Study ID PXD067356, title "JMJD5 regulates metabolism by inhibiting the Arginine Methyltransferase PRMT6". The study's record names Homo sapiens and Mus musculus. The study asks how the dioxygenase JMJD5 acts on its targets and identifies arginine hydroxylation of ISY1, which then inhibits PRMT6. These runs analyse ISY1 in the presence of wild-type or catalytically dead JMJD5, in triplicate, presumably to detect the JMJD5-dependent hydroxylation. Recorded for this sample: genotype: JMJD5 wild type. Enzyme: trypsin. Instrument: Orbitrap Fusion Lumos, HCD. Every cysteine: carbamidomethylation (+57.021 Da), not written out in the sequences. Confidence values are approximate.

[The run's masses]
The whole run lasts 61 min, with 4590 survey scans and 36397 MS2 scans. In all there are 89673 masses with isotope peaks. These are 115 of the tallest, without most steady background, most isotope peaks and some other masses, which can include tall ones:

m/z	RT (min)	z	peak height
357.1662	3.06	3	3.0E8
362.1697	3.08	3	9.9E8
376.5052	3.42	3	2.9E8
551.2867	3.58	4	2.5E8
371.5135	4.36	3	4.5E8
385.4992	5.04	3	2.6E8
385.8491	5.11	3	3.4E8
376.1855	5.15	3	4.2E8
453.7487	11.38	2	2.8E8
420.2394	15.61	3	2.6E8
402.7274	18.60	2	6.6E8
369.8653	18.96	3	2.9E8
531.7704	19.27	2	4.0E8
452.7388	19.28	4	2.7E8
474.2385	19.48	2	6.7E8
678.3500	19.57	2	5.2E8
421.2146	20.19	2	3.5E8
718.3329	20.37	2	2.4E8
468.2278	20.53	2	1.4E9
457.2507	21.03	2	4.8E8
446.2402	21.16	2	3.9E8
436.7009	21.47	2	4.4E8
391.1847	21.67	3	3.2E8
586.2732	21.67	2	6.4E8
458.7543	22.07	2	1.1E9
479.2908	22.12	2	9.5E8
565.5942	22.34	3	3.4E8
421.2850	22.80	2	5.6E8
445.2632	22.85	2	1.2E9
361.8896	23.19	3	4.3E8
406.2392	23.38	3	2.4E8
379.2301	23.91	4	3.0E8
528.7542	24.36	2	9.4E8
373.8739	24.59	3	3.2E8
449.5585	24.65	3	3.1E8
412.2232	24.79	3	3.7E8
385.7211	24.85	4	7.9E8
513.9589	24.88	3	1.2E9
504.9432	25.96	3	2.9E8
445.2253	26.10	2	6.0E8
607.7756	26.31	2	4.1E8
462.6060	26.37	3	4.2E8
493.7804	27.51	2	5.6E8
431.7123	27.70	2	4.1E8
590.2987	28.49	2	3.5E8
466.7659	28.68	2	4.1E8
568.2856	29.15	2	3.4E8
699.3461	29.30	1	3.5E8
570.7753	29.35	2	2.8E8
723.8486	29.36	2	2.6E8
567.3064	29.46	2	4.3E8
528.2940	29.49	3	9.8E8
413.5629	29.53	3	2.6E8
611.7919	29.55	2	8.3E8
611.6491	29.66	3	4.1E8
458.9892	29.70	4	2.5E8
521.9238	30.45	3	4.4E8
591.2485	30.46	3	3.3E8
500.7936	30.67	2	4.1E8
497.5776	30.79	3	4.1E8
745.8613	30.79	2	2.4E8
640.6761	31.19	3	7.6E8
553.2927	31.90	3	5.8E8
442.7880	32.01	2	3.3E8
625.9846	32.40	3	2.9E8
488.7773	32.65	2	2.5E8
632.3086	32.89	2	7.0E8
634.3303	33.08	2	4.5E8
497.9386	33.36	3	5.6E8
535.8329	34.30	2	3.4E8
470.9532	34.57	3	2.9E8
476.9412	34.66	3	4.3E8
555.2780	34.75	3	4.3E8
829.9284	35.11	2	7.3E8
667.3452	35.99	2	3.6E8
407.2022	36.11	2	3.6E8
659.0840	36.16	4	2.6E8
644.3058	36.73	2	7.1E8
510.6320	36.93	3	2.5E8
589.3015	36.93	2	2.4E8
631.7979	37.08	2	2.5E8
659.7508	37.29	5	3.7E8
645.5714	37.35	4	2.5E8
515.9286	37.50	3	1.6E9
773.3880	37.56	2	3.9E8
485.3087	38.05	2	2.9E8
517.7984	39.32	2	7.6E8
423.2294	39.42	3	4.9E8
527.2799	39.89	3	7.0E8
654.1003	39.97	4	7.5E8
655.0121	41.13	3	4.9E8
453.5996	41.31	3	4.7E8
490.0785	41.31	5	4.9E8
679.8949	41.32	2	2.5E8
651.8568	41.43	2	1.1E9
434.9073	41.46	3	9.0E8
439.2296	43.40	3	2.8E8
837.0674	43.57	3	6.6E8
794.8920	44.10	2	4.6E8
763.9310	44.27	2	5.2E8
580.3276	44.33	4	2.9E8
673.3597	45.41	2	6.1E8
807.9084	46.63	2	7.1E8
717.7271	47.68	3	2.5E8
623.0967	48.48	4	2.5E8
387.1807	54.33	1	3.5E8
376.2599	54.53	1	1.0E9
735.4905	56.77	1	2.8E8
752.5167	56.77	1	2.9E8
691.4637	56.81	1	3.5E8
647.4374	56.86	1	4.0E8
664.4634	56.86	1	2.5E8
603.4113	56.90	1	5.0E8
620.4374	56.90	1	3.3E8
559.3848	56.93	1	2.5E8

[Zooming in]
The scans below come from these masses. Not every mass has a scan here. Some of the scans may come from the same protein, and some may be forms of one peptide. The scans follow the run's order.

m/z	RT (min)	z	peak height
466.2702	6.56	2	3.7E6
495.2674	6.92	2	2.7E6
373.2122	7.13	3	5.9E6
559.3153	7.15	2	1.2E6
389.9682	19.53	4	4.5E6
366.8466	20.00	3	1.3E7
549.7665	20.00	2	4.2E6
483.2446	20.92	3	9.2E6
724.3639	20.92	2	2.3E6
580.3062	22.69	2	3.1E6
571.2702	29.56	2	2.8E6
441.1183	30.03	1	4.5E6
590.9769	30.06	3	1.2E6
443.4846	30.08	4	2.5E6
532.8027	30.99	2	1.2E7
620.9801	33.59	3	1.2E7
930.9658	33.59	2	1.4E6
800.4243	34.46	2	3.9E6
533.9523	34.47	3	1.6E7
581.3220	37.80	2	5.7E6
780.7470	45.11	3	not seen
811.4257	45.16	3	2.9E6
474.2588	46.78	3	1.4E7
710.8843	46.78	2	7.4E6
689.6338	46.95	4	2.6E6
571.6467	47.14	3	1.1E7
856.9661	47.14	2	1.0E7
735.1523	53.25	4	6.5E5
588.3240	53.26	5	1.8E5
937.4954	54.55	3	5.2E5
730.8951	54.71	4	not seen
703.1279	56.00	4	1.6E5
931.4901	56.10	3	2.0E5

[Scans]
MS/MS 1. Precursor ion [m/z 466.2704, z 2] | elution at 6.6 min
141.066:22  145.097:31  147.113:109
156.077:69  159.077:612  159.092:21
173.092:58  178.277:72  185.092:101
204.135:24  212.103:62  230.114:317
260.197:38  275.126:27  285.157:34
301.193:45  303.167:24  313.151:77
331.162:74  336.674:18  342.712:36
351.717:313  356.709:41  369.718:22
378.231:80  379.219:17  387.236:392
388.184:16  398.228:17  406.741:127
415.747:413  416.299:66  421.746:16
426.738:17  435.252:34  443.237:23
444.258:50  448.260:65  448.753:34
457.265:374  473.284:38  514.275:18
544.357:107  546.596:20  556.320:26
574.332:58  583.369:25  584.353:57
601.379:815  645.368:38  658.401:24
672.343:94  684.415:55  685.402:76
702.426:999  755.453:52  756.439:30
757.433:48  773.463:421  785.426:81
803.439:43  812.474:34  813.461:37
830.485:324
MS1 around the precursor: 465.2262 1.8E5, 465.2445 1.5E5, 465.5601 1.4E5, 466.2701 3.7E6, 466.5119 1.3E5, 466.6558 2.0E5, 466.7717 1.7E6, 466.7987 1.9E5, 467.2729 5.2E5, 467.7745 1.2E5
Top candidate: TGATGQRLK
Confidence in the match: 99%
Other contenders: nothing close
Fragment ions:
147.113  y1
260.197  y2
416.299  y3
544.357  y4
601.379  y5
301.193  y5(2+)
702.426  y6
351.717  y6(2+)
773.463  y7
387.236  y7(2+)
830.485  y8
415.747  y8(2+)
159.077  b2
230.114  b3
331.162  b4
388.184  b5
672.343  b7
336.674  b7(2+)
785.426  b8
584.353  y5-NH3
684.415  y6-H2O
685.402  y6-NH3
342.712  y6-H2O(2+)
755.453  y7-H2O
756.439  y7-NH3
378.231  y7-H2O(2+)
812.474  y8-H2O
813.461  y8-NH3
406.741  y8-H2O(2+)
141.066  b2-H2O
212.103  b3-H2O
313.151  b4-H2O
303.167  a4
757.433  a8
457.265  parent-H2O(2+)
145.097  AT-CO internal
173.092  AT internal
443.237  TGQR internal

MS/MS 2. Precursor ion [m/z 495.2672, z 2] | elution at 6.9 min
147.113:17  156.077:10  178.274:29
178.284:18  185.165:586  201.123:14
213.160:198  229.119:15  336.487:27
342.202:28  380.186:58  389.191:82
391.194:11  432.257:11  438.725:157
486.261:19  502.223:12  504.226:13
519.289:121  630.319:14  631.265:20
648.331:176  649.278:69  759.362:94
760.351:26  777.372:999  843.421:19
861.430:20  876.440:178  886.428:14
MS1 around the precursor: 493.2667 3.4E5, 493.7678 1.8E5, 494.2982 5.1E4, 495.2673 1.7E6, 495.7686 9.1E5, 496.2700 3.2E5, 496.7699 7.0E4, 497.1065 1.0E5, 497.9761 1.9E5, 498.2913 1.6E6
Top candidate: LVEESREK
Confidence in the match: 99%
Other contenders: nothing close
Fragment ions:
147.113  y1
432.257  y3
519.289  y4
648.331  y5
777.372  y6
389.191  y6(2+)
876.440  y7
438.725  y7(2+)
213.160  b2
342.202  b3
843.421  b7
630.319  y5-H2O
759.362  y6-H2O
760.351  y6-NH3
380.186  y6-H2O(2+)
185.165  a2
486.261  parent-H2O(2+)
201.123  VE-CO internal
229.119  VE internal
502.223  EESR internal

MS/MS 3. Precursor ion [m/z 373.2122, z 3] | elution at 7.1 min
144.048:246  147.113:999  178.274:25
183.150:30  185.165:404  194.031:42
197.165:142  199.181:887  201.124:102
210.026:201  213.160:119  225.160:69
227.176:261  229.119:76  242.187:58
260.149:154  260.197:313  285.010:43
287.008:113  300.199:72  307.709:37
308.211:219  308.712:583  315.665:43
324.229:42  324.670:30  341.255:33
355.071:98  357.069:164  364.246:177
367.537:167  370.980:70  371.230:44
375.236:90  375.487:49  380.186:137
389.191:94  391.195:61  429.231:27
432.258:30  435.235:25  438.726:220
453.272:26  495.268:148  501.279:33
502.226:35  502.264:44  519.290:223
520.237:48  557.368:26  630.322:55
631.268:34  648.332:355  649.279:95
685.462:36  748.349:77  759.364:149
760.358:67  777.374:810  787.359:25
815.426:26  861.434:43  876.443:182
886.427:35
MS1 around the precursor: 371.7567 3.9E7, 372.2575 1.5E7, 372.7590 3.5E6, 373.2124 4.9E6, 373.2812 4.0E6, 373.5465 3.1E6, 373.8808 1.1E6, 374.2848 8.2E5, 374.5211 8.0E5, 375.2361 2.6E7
Compared with scan 2, the neutral mass is about 128.09 Da heavier. The peaks in common include scan 2's y1, y3, y4, y5, y6, y6(2+), y7 and y7(2+). Moved by the same mass: scan 2's b2 to 341.255 (b3 here).
Top candidate: KLVEESREK
Confidence in the match: 99%
Other contenders: nothing close
Fragment ions:
147.113  y1
432.258  y3
519.290  y4
260.149  y4(2+)
648.332  y5
324.670  y5(2+)
777.374  y6
389.191  y6(2+)
876.443  y7
438.726  y7(2+)
495.268  y8(2+)
242.187  b2
341.255  b3
501.279  y4-H2O
502.264  y4-NH3
630.322  y5-H2O
315.665  y5-H2O(2+)
759.364  y6-H2O
380.186  y6-H2O(2+)
225.160  b2-NH3
324.229  b3-NH3
453.272  b4-NH3
367.537  parent-NH3(3+)
185.165  LV-CO internal
201.124  VE-CO internal
213.160  LV internal
229.119  VE internal
502.226  EESR internal

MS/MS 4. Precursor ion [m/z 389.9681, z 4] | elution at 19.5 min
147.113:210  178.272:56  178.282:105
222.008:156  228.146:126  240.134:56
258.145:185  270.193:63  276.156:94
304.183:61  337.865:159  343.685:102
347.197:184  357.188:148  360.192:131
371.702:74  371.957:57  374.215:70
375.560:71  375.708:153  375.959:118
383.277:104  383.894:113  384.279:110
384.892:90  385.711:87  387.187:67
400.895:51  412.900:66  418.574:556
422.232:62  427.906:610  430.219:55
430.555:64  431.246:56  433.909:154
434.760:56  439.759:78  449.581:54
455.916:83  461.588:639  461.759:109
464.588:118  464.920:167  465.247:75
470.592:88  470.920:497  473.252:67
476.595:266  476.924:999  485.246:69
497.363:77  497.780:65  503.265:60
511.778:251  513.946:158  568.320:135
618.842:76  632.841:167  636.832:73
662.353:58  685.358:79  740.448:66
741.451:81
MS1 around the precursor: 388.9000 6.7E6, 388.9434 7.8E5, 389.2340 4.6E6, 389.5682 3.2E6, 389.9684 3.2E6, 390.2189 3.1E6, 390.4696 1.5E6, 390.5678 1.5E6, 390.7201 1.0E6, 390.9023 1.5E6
Top candidate: RAEQLRRELEEK
Confidence in the match: 99%
Other contenders: nothing close
Fragment ions:
147.113  y1
276.156  y2
400.895  y9(3+)
228.146  b2
357.188  b3
485.246  b4
304.183  b7(3+)
347.197  b8(3+)
384.892  b9(3+)
427.906  b10(3+)
470.920  b11(3+)
258.145  y2-H2O
387.187  y3-H2O
511.778  b8-NH3(2+)
568.320  b9-NH3(2+)
632.841  b10-NH3(2+)
385.711  parent-NH3(4+)

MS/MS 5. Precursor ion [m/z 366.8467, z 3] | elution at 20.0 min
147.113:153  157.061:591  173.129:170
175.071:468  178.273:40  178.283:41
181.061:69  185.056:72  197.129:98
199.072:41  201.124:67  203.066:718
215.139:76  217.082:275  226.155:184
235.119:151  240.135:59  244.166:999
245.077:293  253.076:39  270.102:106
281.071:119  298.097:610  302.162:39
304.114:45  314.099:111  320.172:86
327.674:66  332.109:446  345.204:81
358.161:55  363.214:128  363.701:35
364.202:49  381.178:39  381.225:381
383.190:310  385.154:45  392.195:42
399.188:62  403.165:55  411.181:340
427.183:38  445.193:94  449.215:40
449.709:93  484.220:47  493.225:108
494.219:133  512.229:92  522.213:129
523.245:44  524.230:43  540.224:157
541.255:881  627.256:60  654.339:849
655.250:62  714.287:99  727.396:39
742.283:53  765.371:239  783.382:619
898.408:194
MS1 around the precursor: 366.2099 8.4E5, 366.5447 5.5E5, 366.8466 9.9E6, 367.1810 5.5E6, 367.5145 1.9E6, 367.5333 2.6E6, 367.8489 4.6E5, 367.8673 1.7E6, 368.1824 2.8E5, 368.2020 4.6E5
Top candidate: ISDELCHPK
Confidence in the match: 99%
Other contenders: nothing close
Fragment ions:
147.113  y1
244.166  y2
381.225  y3
541.255  y4
654.339  y5
327.674  y5(2+)
783.382  y6
392.195  y6(2+)
898.408  y7
449.709  y7(2+)
493.225  y8(2+)
201.124  b2
445.193  b4
226.155  y2-H2O
363.214  y3-H2O
364.202  y3-NH3
523.245  y4-H2O
524.230  y4-NH3
765.371  y6-H2O
383.190  y6-H2O(2+)
484.220  y8-H2O(2+)
427.183  b4-H2O
173.129  a2
175.071  SD-CO internal
185.056  SD-H2O internal
203.066  SD internal
217.082  DE-CO internal
235.119  HP internal
245.077  DE internal
270.102  CH-CO internal
298.097  CH internal
314.099  SDE-H2O internal
332.109  SDE internal
358.161  DEL internal
385.154  ELC-H2O internal
403.165  ELC internal
411.181  LCH internal
540.224  ELCH internal

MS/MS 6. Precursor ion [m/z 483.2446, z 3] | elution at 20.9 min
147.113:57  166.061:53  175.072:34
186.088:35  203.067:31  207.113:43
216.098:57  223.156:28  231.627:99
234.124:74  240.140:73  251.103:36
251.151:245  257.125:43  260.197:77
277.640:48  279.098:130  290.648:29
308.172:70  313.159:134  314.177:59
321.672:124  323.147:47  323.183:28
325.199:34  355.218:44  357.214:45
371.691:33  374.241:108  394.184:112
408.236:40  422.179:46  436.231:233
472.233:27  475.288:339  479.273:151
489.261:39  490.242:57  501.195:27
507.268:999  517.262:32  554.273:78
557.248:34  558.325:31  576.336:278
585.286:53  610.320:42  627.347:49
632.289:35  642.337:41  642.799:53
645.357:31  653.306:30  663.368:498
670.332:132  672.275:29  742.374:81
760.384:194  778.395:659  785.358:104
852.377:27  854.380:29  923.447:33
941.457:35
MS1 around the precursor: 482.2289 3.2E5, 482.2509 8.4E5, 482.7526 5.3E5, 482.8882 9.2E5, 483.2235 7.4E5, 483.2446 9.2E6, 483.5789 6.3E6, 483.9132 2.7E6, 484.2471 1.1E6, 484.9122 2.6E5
Top candidate: IHGQAYDSTTNLK
Confidence in the match: 99%
Other contenders: nothing close
Fragment ions:
147.113  y1
260.197  y2
374.241  y3
475.288  y4
576.336  y5
663.368  y6
778.395  y7
941.457  y8
251.151  b2
308.172  b3
436.231  b4
507.268  b5
670.332  b6
785.358  b7
357.214  y3-NH3
558.325  y5-H2O
645.357  y6-H2O
323.183  y6-H2O(2+)
760.384  y7-H2O
923.447  y8-H2O
489.261  b5-H2O
490.242  b5-NH3
653.306  b6-NH3
854.380  b8-H2O
642.799  b12-NH3(2+)
223.156  a2
408.236  a4
479.273  a5
642.337  a6
175.072  DS-CO internal
186.088  GQ internal
203.067  DS internal
216.098  TN internal
251.103  YD-CO internal
257.125  GQA internal
279.098  YD internal
323.147  HGQ internal
394.184  HGQA internal

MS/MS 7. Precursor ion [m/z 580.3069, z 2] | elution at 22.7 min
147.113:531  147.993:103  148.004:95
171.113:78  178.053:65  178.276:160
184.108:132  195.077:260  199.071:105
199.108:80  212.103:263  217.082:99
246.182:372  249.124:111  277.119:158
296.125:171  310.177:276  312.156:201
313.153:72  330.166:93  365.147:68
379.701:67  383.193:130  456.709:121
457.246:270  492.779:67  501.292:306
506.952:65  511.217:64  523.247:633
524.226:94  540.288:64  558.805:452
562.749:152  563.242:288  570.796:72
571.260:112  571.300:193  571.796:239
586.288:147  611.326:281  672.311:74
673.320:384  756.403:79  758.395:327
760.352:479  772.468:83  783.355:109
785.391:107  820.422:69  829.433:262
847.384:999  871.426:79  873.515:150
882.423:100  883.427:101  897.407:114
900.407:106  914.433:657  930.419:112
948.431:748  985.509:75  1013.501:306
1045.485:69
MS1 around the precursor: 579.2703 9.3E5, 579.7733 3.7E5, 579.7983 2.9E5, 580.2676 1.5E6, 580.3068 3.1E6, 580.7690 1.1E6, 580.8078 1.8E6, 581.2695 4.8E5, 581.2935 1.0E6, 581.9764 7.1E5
Top candidate: (+43.01)-DQTQRLEVK
Confidence in the match: 85%
Other contenders: anything else, probability 15%
Fragment ions:
147.113  y1
246.182  y2
772.468  y6
873.515  y7
501.292  y8(2+)
672.311  b5
785.391  b6
914.433  b7
1013.501  b8
492.779  y8-NH3(2+)
897.407  b7-NH3
985.509  a8
571.300  parent-H2O(2+)
571.796  parent-NH3(2+)

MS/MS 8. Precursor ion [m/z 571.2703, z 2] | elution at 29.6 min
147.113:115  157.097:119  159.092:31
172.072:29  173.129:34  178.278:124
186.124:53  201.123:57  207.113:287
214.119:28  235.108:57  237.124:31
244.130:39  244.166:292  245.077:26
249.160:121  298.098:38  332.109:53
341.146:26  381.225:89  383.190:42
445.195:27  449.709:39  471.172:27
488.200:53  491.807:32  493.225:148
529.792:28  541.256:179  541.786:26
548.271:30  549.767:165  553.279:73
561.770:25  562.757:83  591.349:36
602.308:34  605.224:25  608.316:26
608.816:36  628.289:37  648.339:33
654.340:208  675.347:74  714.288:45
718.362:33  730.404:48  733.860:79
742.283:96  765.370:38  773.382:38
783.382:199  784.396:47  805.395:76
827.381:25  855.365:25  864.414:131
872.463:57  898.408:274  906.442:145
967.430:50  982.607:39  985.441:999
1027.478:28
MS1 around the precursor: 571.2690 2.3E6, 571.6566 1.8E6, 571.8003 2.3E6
Against scan 5, this peptide measures about 43.01 Da heavier. Shared peaks include scan 5's y2, y3, y4, y5, y6, y7, y7(2+) and y8(2+). Shifted by that mass: scan 5's b2 to 244.130, b4 to 488.200.
Top candidate: (+43.01)-ISDELCHPK
Confidence in the match: 75%
Other contenders: anything else, probability 25%
Fragment ions:
147.113  y1
244.166  y2
381.225  y3
541.256  y4
654.340  y5
783.382  y6
898.408  y7
449.709  y7(2+)
985.441  y8
493.225  y8(2+)
157.097  b1
244.130  b2
488.200  b4
765.370  y6-H2O
383.190  y6-H2O(2+)
967.430  y8-H2O
341.146  b3-H2O
562.757  parent-NH3(2+)
245.077  DE internal
298.098  CH internal
332.109  SDE internal
445.195  SDEL internal

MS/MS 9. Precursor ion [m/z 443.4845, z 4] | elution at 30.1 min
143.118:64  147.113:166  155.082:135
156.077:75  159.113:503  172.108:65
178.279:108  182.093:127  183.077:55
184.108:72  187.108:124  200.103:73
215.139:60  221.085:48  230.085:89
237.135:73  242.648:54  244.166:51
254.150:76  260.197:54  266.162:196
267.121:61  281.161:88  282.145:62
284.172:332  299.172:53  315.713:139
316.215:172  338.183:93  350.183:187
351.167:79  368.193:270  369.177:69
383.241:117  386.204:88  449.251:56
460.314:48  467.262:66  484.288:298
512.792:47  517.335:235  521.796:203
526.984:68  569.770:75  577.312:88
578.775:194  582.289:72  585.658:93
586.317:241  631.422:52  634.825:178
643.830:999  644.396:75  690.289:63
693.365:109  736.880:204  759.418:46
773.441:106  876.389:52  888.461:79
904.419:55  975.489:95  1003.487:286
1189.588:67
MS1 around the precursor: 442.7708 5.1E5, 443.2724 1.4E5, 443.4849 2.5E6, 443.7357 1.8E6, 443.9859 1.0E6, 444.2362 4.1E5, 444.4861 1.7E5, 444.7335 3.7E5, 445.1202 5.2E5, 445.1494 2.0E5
Top candidate: QAVSVDEMRGTITVHK
Confidence in the match: 99%
Other contenders: nothing close
Fragment ions:
147.113  y1
284.172  y2
383.241  y3
484.288  y4
242.648  y4(2+)
521.796  y9(2+)
586.317  y10(2+)
643.830  y11(2+)
693.365  y12(2+)
736.880  y13(2+)
200.103  b2
299.172  b3
386.204  b4
266.162  y2-H2O
512.792  y9-H2O(2+)
577.312  y10-H2O(2+)
634.825  y11-H2O(2+)
182.093  b2-H2O
183.077  b2-NH3
281.161  b3-H2O
282.145  b3-NH3
368.193  b4-H2O
369.177  b4-NH3
467.262  b5-H2O
582.289  b6-H2O
578.775  b11-H2O(2+)
172.108  a2
159.113  VS-CO internal
187.108  VS internal
215.139  TI internal
237.135  VH internal
338.183  TVH internal

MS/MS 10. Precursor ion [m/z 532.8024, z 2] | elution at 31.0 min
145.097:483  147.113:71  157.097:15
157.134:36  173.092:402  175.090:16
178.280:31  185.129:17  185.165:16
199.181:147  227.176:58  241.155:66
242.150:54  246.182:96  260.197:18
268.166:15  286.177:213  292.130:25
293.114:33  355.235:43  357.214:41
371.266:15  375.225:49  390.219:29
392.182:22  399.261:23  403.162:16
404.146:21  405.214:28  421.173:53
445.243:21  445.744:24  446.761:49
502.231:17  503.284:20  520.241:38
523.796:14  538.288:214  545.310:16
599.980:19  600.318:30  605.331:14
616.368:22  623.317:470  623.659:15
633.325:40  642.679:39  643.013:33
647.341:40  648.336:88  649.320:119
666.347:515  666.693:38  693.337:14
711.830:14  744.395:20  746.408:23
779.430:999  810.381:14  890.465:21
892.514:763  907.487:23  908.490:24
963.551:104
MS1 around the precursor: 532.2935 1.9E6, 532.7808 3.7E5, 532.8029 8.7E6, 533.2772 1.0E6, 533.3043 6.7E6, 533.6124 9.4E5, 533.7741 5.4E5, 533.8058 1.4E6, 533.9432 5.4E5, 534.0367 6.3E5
Top candidate: TAIIQYEVK
Confidence in the match: 99%
Other contenders: nothing close
Fragment ions:
147.113  y1
246.182  y2
375.225  y3
538.288  y4
666.347  y5
779.430  y6
390.219  y6(2+)
892.514  y7
446.761  y7(2+)
963.551  y8
173.092  b2
286.177  b3
399.261  b4
357.214  y3-H2O
648.336  y5-H2O
649.320  y5-NH3
268.166  b3-H2O
145.097  a2
371.266  a4
523.796  parent-H2O(2+)
157.134  AI-CO internal
185.129  AI internal
199.181  II-CO internal
227.176  II internal
242.150  IQ internal
292.130  QY internal
293.114  YE internal
355.235  IIQ internal
392.182  YEV internal
403.162  QYE-H2O internal
405.214  IQY internal
421.173  QYE internal
520.241  QYEV internal

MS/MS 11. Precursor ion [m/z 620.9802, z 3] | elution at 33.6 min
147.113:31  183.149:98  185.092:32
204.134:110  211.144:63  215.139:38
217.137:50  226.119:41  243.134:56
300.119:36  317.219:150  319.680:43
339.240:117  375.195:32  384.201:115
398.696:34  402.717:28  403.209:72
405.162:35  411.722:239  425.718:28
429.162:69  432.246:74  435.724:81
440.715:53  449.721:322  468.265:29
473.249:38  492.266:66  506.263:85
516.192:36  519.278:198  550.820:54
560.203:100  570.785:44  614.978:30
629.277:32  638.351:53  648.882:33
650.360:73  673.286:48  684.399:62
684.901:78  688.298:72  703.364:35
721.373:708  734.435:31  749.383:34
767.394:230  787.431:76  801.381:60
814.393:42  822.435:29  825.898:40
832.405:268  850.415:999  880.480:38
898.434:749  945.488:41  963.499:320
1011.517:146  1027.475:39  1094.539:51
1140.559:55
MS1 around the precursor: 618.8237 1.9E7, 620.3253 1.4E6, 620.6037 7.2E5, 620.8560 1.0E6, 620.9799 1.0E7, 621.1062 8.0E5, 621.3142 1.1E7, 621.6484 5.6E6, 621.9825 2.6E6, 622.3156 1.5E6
Top candidate: PLKPSDEMIETTSDLGK
Confidence in the match: 99%
Other contenders: nothing close
Fragment ions:
147.113  y1
204.134  y2
317.219  y3
432.246  y4
519.278  y5
721.373  y7
850.415  y8
963.499  y9
1094.539  y10
825.898  y15(2+)
211.144  b2
339.240  b3
638.351  b6
319.680  b6(2+)
767.394  b7
384.201  b7(2+)
898.434  b8
449.721  b8(2+)
1011.517  b9
506.263  b9(2+)
1140.559  b10
570.785  b10(2+)
703.364  y7-H2O
832.405  y8-H2O
945.488  y9-H2O
473.249  y9-H2O(2+)
749.383  b7-H2O
375.195  b7-H2O(2+)
440.715  b8-H2O(2+)
183.149  a2
614.978  parent-H2O(3+)
185.092  PS internal
215.139  IE-CO internal
243.134  IE internal
300.119  PSD internal
405.162  TTSD internal
429.162  PSDE internal
560.203  PSDEM internal
673.286  PSDEMI internal

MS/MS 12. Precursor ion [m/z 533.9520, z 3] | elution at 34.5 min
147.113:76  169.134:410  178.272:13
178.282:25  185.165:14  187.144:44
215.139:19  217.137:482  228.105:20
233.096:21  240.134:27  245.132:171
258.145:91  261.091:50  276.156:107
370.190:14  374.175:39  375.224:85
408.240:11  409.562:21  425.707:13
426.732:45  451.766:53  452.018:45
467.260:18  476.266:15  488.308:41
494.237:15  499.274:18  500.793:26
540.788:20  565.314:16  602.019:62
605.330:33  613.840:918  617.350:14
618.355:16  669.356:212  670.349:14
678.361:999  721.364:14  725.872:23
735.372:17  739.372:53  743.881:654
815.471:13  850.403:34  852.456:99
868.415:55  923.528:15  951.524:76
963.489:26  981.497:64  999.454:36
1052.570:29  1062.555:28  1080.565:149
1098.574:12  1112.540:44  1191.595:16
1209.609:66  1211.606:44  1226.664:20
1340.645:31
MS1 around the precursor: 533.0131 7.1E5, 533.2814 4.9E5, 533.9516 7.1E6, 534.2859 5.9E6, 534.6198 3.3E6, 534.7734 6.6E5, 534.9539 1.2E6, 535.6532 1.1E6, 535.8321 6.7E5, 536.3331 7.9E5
Top candidate: LMEPERLNEIVEK
Confidence in the match: 99%
Other contenders: nothing close
Fragment ions:
147.113  y1
276.156  y2
375.224  y3
488.308  y4
617.350  y5
500.793  y8(2+)
565.314  y9(2+)
1226.664  y10
613.840  y10(2+)
409.562  y10(3+)
678.361  y11(2+)
743.881  y12(2+)
245.132  b2
374.175  b3
1112.540  b9
258.145  y2-H2O
605.330  y10-NH3(2+)
669.356  y11-H2O(2+)
735.372  y12-NH3(2+)
217.137  a2
233.096  ME-CO internal
261.091  ME internal
739.372  PERLNE internal

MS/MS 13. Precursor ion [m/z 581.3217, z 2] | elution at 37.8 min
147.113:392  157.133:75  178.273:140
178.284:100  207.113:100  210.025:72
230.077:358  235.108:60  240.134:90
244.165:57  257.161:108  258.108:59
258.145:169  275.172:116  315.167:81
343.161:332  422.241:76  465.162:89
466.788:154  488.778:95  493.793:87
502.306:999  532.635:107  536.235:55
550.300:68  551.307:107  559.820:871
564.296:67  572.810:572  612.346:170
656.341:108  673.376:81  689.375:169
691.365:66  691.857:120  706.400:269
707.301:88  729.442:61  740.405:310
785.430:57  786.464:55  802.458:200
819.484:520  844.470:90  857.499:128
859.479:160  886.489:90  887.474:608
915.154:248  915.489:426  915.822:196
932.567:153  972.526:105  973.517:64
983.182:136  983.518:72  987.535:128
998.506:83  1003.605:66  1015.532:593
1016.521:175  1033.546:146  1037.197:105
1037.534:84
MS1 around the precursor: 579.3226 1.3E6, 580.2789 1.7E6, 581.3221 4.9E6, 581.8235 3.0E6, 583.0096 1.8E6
Top candidate: (+43.01)-DALLRQFQK
Confidence in the match: 90%
Other contenders: nothing close
Fragment ions:
147.113  y1
275.172  y2
422.241  y3
550.300  y4
706.400  y5
819.484  y6
932.567  y7
466.788  y7(2+)
1003.605  y8
502.306  y8(2+)
230.077  b2
343.161  b3
612.346  b5
740.405  b6
887.474  b7
1015.532  b8
257.161  y2-H2O
258.145  y2-NH3
689.375  y5-NH3
802.458  y6-NH3
493.793  y8-NH3(2+)
998.506  b8-NH3
315.167  a3
859.479  a7
987.535  a8
572.810  parent-NH3(2+)

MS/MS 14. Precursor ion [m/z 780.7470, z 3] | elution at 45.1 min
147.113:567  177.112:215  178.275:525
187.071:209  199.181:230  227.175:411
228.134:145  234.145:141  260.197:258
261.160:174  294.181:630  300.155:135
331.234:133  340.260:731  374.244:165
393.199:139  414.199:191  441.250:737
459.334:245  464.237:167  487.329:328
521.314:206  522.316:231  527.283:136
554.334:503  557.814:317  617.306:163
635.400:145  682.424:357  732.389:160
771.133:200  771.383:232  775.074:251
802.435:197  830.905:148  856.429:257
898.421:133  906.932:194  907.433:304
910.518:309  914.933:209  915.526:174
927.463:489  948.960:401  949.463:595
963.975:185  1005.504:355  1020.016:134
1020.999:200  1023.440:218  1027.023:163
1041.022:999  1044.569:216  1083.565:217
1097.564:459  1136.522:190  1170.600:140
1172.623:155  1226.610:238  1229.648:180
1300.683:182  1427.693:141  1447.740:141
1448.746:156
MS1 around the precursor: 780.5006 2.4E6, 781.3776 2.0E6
Top candidate: no peptide assigned

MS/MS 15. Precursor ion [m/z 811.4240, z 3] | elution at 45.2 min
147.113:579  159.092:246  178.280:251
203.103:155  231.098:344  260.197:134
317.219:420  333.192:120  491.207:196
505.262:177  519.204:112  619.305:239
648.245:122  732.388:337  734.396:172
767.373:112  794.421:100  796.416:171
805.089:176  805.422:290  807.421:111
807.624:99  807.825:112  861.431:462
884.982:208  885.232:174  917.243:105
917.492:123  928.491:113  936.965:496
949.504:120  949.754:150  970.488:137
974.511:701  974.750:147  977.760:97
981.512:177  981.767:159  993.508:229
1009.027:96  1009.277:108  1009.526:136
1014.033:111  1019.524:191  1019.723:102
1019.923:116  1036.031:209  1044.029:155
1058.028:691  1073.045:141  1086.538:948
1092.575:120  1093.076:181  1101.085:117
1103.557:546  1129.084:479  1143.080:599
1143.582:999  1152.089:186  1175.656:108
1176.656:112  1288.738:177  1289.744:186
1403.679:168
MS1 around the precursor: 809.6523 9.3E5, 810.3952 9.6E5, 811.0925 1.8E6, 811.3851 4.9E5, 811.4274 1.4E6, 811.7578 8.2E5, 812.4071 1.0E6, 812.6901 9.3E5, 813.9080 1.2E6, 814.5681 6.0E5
Top candidate: TEISEMNRNISRLQAEIEGLK isolated at M+1
Confidence in the match: 75%
Other contenders: anything else, probability 25%
Fragment ions:
147.113  y1
260.197  y2
317.219  y3
1101.085  y19(2+)
734.396  y19(3+)
231.098  b2
936.965  b16(2+)
993.508  b17(2+)
1058.028  b18(2+)
1086.538  b19(2+)
1143.080  b20(2+)
1036.031  y18-NH3(2+)
1092.575  y19-NH3(2+)
203.103  a2
805.089  parent-H2O(3+)
805.422  parent-NH3(3+)
1093.076  y19-NH3(2+) 13C
1143.582  b20(2+) 13C

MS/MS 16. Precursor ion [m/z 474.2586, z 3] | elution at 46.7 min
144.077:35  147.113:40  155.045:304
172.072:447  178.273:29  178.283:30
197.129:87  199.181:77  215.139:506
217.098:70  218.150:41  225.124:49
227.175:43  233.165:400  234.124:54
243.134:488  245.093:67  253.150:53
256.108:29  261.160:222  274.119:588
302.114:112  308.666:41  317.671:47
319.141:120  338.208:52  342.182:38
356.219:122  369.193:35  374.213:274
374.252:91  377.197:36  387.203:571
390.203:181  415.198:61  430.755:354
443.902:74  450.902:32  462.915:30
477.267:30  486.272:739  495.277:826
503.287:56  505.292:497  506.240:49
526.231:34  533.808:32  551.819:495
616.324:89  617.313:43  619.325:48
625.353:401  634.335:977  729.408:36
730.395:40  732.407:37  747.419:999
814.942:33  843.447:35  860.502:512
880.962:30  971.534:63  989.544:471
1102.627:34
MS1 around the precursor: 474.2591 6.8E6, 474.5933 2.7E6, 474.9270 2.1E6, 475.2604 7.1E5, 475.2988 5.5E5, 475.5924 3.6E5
Top candidate: GNFLELLEMRAK
Confidence in the match: 99%
Other contenders: nothing close
Fragment ions:
147.113  y1
218.150  y2
374.252  y3
505.292  y4
253.150  y4(2+)
634.335  y5
317.671  y5(2+)
747.419  y6
374.213  y6(2+)
860.502  y7
430.755  y7(2+)
989.544  y8
495.277  y8(2+)
1102.627  y9
551.819  y9(2+)
625.353  y10(2+)
172.072  b2
319.141  b3
616.324  y5-H2O
617.313  y5-NH3
308.666  y5-H2O(2+)
729.408  y6-H2O
730.395  y6-NH3
971.534  y8-H2O
486.272  y8-H2O(2+)
155.045  b2-NH3
302.114  b3-NH3
415.198  b4-NH3
144.077  a2
199.181  LL-CO internal
215.139  LE-CO internal
225.124  LE-H2O internal
227.175  LL internal
233.165  FL-CO internal
243.134  LE internal
261.160  FL internal
338.208  LEL-H2O internal
356.219  LEL internal
390.203  FLE internal
503.287  FLEL internal

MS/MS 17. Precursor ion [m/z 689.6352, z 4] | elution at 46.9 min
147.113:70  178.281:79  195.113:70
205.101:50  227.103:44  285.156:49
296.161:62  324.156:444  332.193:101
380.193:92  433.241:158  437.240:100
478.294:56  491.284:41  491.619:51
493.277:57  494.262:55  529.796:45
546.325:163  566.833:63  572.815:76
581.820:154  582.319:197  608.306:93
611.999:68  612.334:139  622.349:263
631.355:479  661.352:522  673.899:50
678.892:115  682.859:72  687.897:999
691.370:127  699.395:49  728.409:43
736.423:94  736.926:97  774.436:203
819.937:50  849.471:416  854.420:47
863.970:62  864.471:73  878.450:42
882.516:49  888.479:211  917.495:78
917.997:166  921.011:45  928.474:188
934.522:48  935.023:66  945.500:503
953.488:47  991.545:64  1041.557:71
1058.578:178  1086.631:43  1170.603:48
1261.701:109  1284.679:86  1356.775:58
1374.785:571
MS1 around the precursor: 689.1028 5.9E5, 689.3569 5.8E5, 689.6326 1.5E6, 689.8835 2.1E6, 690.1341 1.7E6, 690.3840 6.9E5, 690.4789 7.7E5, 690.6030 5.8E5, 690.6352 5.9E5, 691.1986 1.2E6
Top candidate: ELHIQGNRLTVLPPELGNLDLTGQK
Confidence in the match: 98%
Other contenders: nothing close
Fragment ions:
147.113  y1
332.193  y3
433.241  y4
546.325  y5
661.352  y6
774.436  y7
888.479  y8
945.500  y9
1058.578  y10
529.796  y10(2+)
1284.679  y12
691.370  y13(2+)
380.193  b3
493.277  b4
581.820  b10(2+)
1261.701  b11
631.355  b11(2+)
1374.785  b12
687.897  b12(2+)
736.423  b13(2+)
491.284  b13(3+)
849.471  b15(2+)
934.522  b17(2+)
991.545  b18(2+)
928.474  y9-NH3
1041.557  y10-NH3
1170.603  y11-NH3
682.859  y13-NH3(2+)
572.815  b10-H2O(2+)
622.349  b11-H2O(2+)
1356.775  b12-H2O
678.892  b12-H2O(2+)
195.113  PP internal
227.103  PE internal
285.156  LGN internal
324.156  PPE internal
437.240  LPPE internal
494.262  PPELG internal
608.306  PPELGN internal
491.619  b13(3+) 13C
582.319  b10(2+) 13C
736.926  b13(2+) 13C
935.023  b17(2+) 13C

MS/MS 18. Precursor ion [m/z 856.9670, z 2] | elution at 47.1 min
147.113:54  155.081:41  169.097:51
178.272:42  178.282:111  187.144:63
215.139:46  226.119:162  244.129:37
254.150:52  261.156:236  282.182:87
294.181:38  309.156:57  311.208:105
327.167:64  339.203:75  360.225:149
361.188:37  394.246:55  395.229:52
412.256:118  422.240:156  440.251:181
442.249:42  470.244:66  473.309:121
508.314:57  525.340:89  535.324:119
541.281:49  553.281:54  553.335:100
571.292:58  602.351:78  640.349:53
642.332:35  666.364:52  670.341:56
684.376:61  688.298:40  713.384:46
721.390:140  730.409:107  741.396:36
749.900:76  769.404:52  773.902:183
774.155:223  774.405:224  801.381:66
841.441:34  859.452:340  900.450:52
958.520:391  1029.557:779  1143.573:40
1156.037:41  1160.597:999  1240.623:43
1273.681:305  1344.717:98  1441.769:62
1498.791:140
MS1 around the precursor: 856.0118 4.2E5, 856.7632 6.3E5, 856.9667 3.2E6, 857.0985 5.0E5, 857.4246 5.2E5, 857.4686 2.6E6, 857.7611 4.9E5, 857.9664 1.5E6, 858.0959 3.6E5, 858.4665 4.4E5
Top candidate: LTGPALMAVEQELVNK
Confidence in the match: 99%
Other contenders: nothing close
Fragment ions:
147.113  y1
261.156  y2
360.225  y3
473.309  y4
602.351  y5
730.409  y6
859.452  y7
958.520  y8
1029.557  y9
1160.597  y10
1273.681  y11
1344.717  y12
1441.769  y13
721.390  y13(2+)
1498.791  y14
749.900  y14(2+)
215.139  b2
440.251  b5
553.335  b6
684.376  b7
1240.623  b12
244.129  y2-NH3
713.384  y6-NH3
841.441  y7-H2O
1143.573  y10-NH3
254.150  b3-H2O
422.240  b5-H2O
535.324  b6-H2O
666.364  b7-H2O
187.144  a2
412.256  a5
525.340  a6
155.081  GP internal
169.097  PA internal
226.119  GPA internal
282.182  PAL internal
327.167  TGPA internal
339.203  GPAL internal

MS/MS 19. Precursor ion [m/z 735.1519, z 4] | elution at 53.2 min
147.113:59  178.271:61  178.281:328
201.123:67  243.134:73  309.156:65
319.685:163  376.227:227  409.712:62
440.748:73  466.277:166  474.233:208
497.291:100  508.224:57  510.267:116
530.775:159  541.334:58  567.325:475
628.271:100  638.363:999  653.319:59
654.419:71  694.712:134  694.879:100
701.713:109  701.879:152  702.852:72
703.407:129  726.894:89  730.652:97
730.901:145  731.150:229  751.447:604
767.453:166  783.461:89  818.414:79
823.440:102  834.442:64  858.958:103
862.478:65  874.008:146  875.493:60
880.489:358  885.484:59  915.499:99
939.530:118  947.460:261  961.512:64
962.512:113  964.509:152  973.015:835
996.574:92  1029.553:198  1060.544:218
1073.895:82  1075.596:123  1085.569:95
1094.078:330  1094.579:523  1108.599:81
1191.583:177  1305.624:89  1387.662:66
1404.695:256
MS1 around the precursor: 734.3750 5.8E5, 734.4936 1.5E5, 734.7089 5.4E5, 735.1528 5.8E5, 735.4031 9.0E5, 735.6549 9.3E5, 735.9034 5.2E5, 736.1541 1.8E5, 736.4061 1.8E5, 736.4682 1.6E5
Top candidate: QLREYQELMNVKLALDIEIATYRK
Confidence in the match: 99%
Other contenders: nothing close
Fragment ions:
147.113  y1
466.277  y3
567.325  y4
638.363  y5
319.685  y5(2+)
751.447  y6
376.227  y6(2+)
880.489  y7
440.748  y7(2+)
497.291  y8(2+)
1108.599  y9
703.407  y12(2+)
767.453  y13(2+)
874.008  y15(2+)
939.530  y16(2+)
818.414  b6
409.712  b6(2+)
947.460  b7
474.233  b7(2+)
1060.544  b8
530.775  b8(2+)
1191.583  b9
1305.624  b10
653.319  b10(2+)
1404.695  b11
702.852  b11(2+)
823.440  b13(2+)
858.958  b14(2+)
915.499  b15(2+)
973.015  b16(2+)
1029.553  b17(2+)
1094.078  b18(2+)
862.478  y7-H2O
510.267  b4-NH3
1387.662  b11-NH3
964.509  b16-NH3(2+)
1085.569  b18-NH3(2+)
730.652  parent-H2O(4+)
730.901  parent-NH3(4+)
243.134  EL internal
731.150  parent-NH3(4+) 13C
1094.579  b18(2+) 13C

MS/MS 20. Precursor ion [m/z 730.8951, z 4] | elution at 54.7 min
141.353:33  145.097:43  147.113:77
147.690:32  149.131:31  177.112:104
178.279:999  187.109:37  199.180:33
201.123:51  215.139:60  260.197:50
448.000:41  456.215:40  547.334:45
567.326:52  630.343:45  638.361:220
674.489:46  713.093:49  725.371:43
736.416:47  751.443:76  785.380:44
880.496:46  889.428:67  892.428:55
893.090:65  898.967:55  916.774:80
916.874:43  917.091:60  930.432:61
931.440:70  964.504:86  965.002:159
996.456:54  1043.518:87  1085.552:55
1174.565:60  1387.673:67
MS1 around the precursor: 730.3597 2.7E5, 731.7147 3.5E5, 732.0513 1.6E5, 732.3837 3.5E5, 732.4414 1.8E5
Against scan 19, the neutral mass is about 17.03 Da lighter. The peaks in common include that scan's y1, y4, y5, y6 and y7. Shifted by that mass, divided by the ion's charge: that scan's b7 to 930.432, b8 to 1043.518, b9 to 1174.565, b11 to 1387.673, b16(2+) to 964.504.
Top candidate: (-17.03)-QLREYQELMNVKLALDIEIATYRK
Confidence in the match: 90%
Other contenders: nothing close
Fragment ions:
147.113  y1
567.326  y4
638.361  y5
751.443  y6
880.496  y7
930.432  b7
1043.518  b8
1174.565  b9
1387.673  b11
964.504  b16(2+)
1085.552  b18(2+)
931.440  b7 13C
965.002  b16(2+) 13C

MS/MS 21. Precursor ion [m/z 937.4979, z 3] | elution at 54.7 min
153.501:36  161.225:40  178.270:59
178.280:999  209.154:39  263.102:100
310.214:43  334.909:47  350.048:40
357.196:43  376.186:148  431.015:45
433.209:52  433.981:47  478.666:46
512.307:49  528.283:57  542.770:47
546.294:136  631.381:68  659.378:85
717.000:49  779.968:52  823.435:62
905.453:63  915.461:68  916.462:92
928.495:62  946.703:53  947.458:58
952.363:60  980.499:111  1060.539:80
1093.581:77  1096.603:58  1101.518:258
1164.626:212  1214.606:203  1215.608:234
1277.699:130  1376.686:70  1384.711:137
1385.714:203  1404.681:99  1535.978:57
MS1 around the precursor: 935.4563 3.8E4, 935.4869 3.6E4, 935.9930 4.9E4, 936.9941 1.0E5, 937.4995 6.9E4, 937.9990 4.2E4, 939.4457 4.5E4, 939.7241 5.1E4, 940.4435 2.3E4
Top candidate: QLREYQELMNVKLALDIEIATYR isolated at M+1
Confidence in the match: 70%
Other contenders: QLREYQELMN(+0.98)VKLALDIEIATYR, probability 20%
The extra dalton could be deamidation or an isotope peak.
Fragment ions for the leading candidate:
980.499  y8
1093.581  y9
1164.626  y10
1277.699  y11
947.458  b7
1060.539  b8
1404.681  b11
823.435  b13(2+)
1376.686  a11

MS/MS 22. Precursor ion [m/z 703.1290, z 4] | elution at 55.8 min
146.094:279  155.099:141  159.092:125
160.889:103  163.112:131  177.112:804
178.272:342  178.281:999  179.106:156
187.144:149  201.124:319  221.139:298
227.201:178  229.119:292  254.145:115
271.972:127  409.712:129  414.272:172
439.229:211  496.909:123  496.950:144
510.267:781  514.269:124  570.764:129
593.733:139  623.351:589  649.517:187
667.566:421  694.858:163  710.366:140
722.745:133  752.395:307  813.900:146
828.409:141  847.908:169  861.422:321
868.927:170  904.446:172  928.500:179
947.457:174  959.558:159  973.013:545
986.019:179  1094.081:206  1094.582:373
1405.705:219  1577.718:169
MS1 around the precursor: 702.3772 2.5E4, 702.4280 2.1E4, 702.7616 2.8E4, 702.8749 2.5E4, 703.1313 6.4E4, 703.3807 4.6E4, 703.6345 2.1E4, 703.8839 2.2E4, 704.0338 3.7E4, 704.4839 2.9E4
Relative to scan 19, the neutral mass is about 128.09 Da lighter. Shared peaks include that scan's b6(2+), b7, b16(2+) and b18(2+). Moved by the same mass: that scan's y4 to 439.229 (y3 here), y5 to 510.267 (y4 here), y6 to 623.351 (y5 here), y7 to 752.395 (y6 here).
Top candidate: QLREYQELMNVKLALDIEIATYR
Confidence in the match: 90%
Other contenders: nothing close
Fragment ions:
439.229  y3
510.267  y4
623.351  y5
752.395  y6
409.712  b6(2+)
947.457  b7
973.013  b16(2+)
1094.081  b18(2+)
1094.582  b18(2+) 13C

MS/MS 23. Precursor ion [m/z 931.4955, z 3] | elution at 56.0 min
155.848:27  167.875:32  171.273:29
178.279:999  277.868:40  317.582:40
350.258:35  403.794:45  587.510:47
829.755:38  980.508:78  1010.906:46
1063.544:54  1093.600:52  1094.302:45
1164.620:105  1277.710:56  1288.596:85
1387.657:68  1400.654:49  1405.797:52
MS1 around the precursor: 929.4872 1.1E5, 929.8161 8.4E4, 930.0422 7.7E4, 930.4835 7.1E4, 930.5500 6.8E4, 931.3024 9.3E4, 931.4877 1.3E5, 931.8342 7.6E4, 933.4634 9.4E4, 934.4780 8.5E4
Top candidate: (-17.03)-QLREYQELMNVKLALDIEIATYR
Confidence in the match: 90%
Other contenders: nothing close
Fragment ions:
980.508  y8
1093.600  y9
1164.620  y10
1277.710  y11
1405.797  y12
1288.596  b10
1387.657  b11

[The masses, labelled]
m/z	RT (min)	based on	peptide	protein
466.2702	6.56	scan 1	TGATGQRLK	KIF3A
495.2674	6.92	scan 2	LVEESREK	RSU1
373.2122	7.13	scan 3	KLVEESREK	RSU1
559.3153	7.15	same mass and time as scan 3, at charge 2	KLVEESREK	RSU1
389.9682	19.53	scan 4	RAEQLRRELEEK	KIF3A
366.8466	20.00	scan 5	ISDELCHPK	ZMYM1
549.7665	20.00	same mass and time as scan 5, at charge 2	ISDELCHPK	ZMYM1
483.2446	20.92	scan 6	IHGQAYDSTTNLK	ZMYM1
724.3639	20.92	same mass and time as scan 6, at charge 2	IHGQAYDSTTNLK	ZMYM1
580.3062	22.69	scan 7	(+43.01)-DQTQRLEVK	KIF3A
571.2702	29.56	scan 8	(+43.01)-ISDELCHPK (uncertain)	ZMYM1, if the peptide is right
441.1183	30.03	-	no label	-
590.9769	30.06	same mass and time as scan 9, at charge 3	QAVSVDEMRGTITVHK	KIF3A
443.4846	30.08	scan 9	QAVSVDEMRGTITVHK	KIF3A
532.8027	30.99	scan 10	TAIIQYEVK	ZMYM1
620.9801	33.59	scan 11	PLKPSDEMIETTSDLGK	ZMYM1
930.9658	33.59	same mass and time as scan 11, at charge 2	PLKPSDEMIETTSDLGK	ZMYM1
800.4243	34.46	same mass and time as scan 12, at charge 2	LMEPERLNEIVEK	ZMYM1
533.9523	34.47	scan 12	LMEPERLNEIVEK	ZMYM1
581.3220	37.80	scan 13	(+43.01)-DALLRQFQK	KIF3A
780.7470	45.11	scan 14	no label	-
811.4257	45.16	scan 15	TEISEMNRNISRLQAEIEGLK isolated at M+1 (uncertain)	KRT8 (or a close relative), if the peptide is right
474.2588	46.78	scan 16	GNFLELLEMRAK	ZMYM1
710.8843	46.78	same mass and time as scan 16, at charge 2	GNFLELLEMRAK	ZMYM1
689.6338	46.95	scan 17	ELHIQGNRLTVLPPELGNLDLTGQK	RSU1
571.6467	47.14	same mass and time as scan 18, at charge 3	LTGPALMAVEQELVNK	ZMYM1
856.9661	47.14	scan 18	LTGPALMAVEQELVNK	ZMYM1
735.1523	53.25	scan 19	QLREYQELMNVKLALDIEIATYRK	KRT8 (or a close relative)
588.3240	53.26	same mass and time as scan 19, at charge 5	QLREYQELMNVKLALDIEIATYRK	KRT8 (or a close relative)
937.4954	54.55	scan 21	QLREYQELMNVKLALDIEIATYR isolated at M+1 (uncertain)	KRT8 (or a close relative)
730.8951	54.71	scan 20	(-17.03)-QLREYQELMNVKLALDIEIATYRK	KRT8 (or a close relative)
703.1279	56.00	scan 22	QLREYQELMNVKLALDIEIATYR	KRT8 (or a close relative)
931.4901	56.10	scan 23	(-17.03)-QLREYQELMNVKLALDIEIATYR	KRT8 (or a close relative)

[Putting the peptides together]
- Scans 1, 4, 7, 9 and 13: 5 peptides of Kinesin-like protein KIF3A (KIF3A, Q9Y496). These scans cover residues 35-50, 164-172, 260-268, 357-365 and 510-521 of its 699 residues.
- Scans 2, 3 and 17: 3 peptides of Ras suppressor protein 1 (RSU1, Q15404). These scans cover residues 7-15 and 184-208 of its 277 residues.
- Scans 5, 6, 10, 11, 12, 16 and 18: 7 peptides of Zinc finger MYM-type protein 1 (ZMYM1, Q5SVZ6). These scans cover residues 196-204, 282-298, 433-441, 584-595, 711-723 and 1106-1134 of its 1142 residues. Scan 8 may belong here too.
- Scans 19, 20, 21, 22 and 23: 2 peptides of Keratin, type II cytoskeletal 8 (KRT8, P05787). These scans cover residues 370-393 of its 483 residues. Scan 15 may belong here too.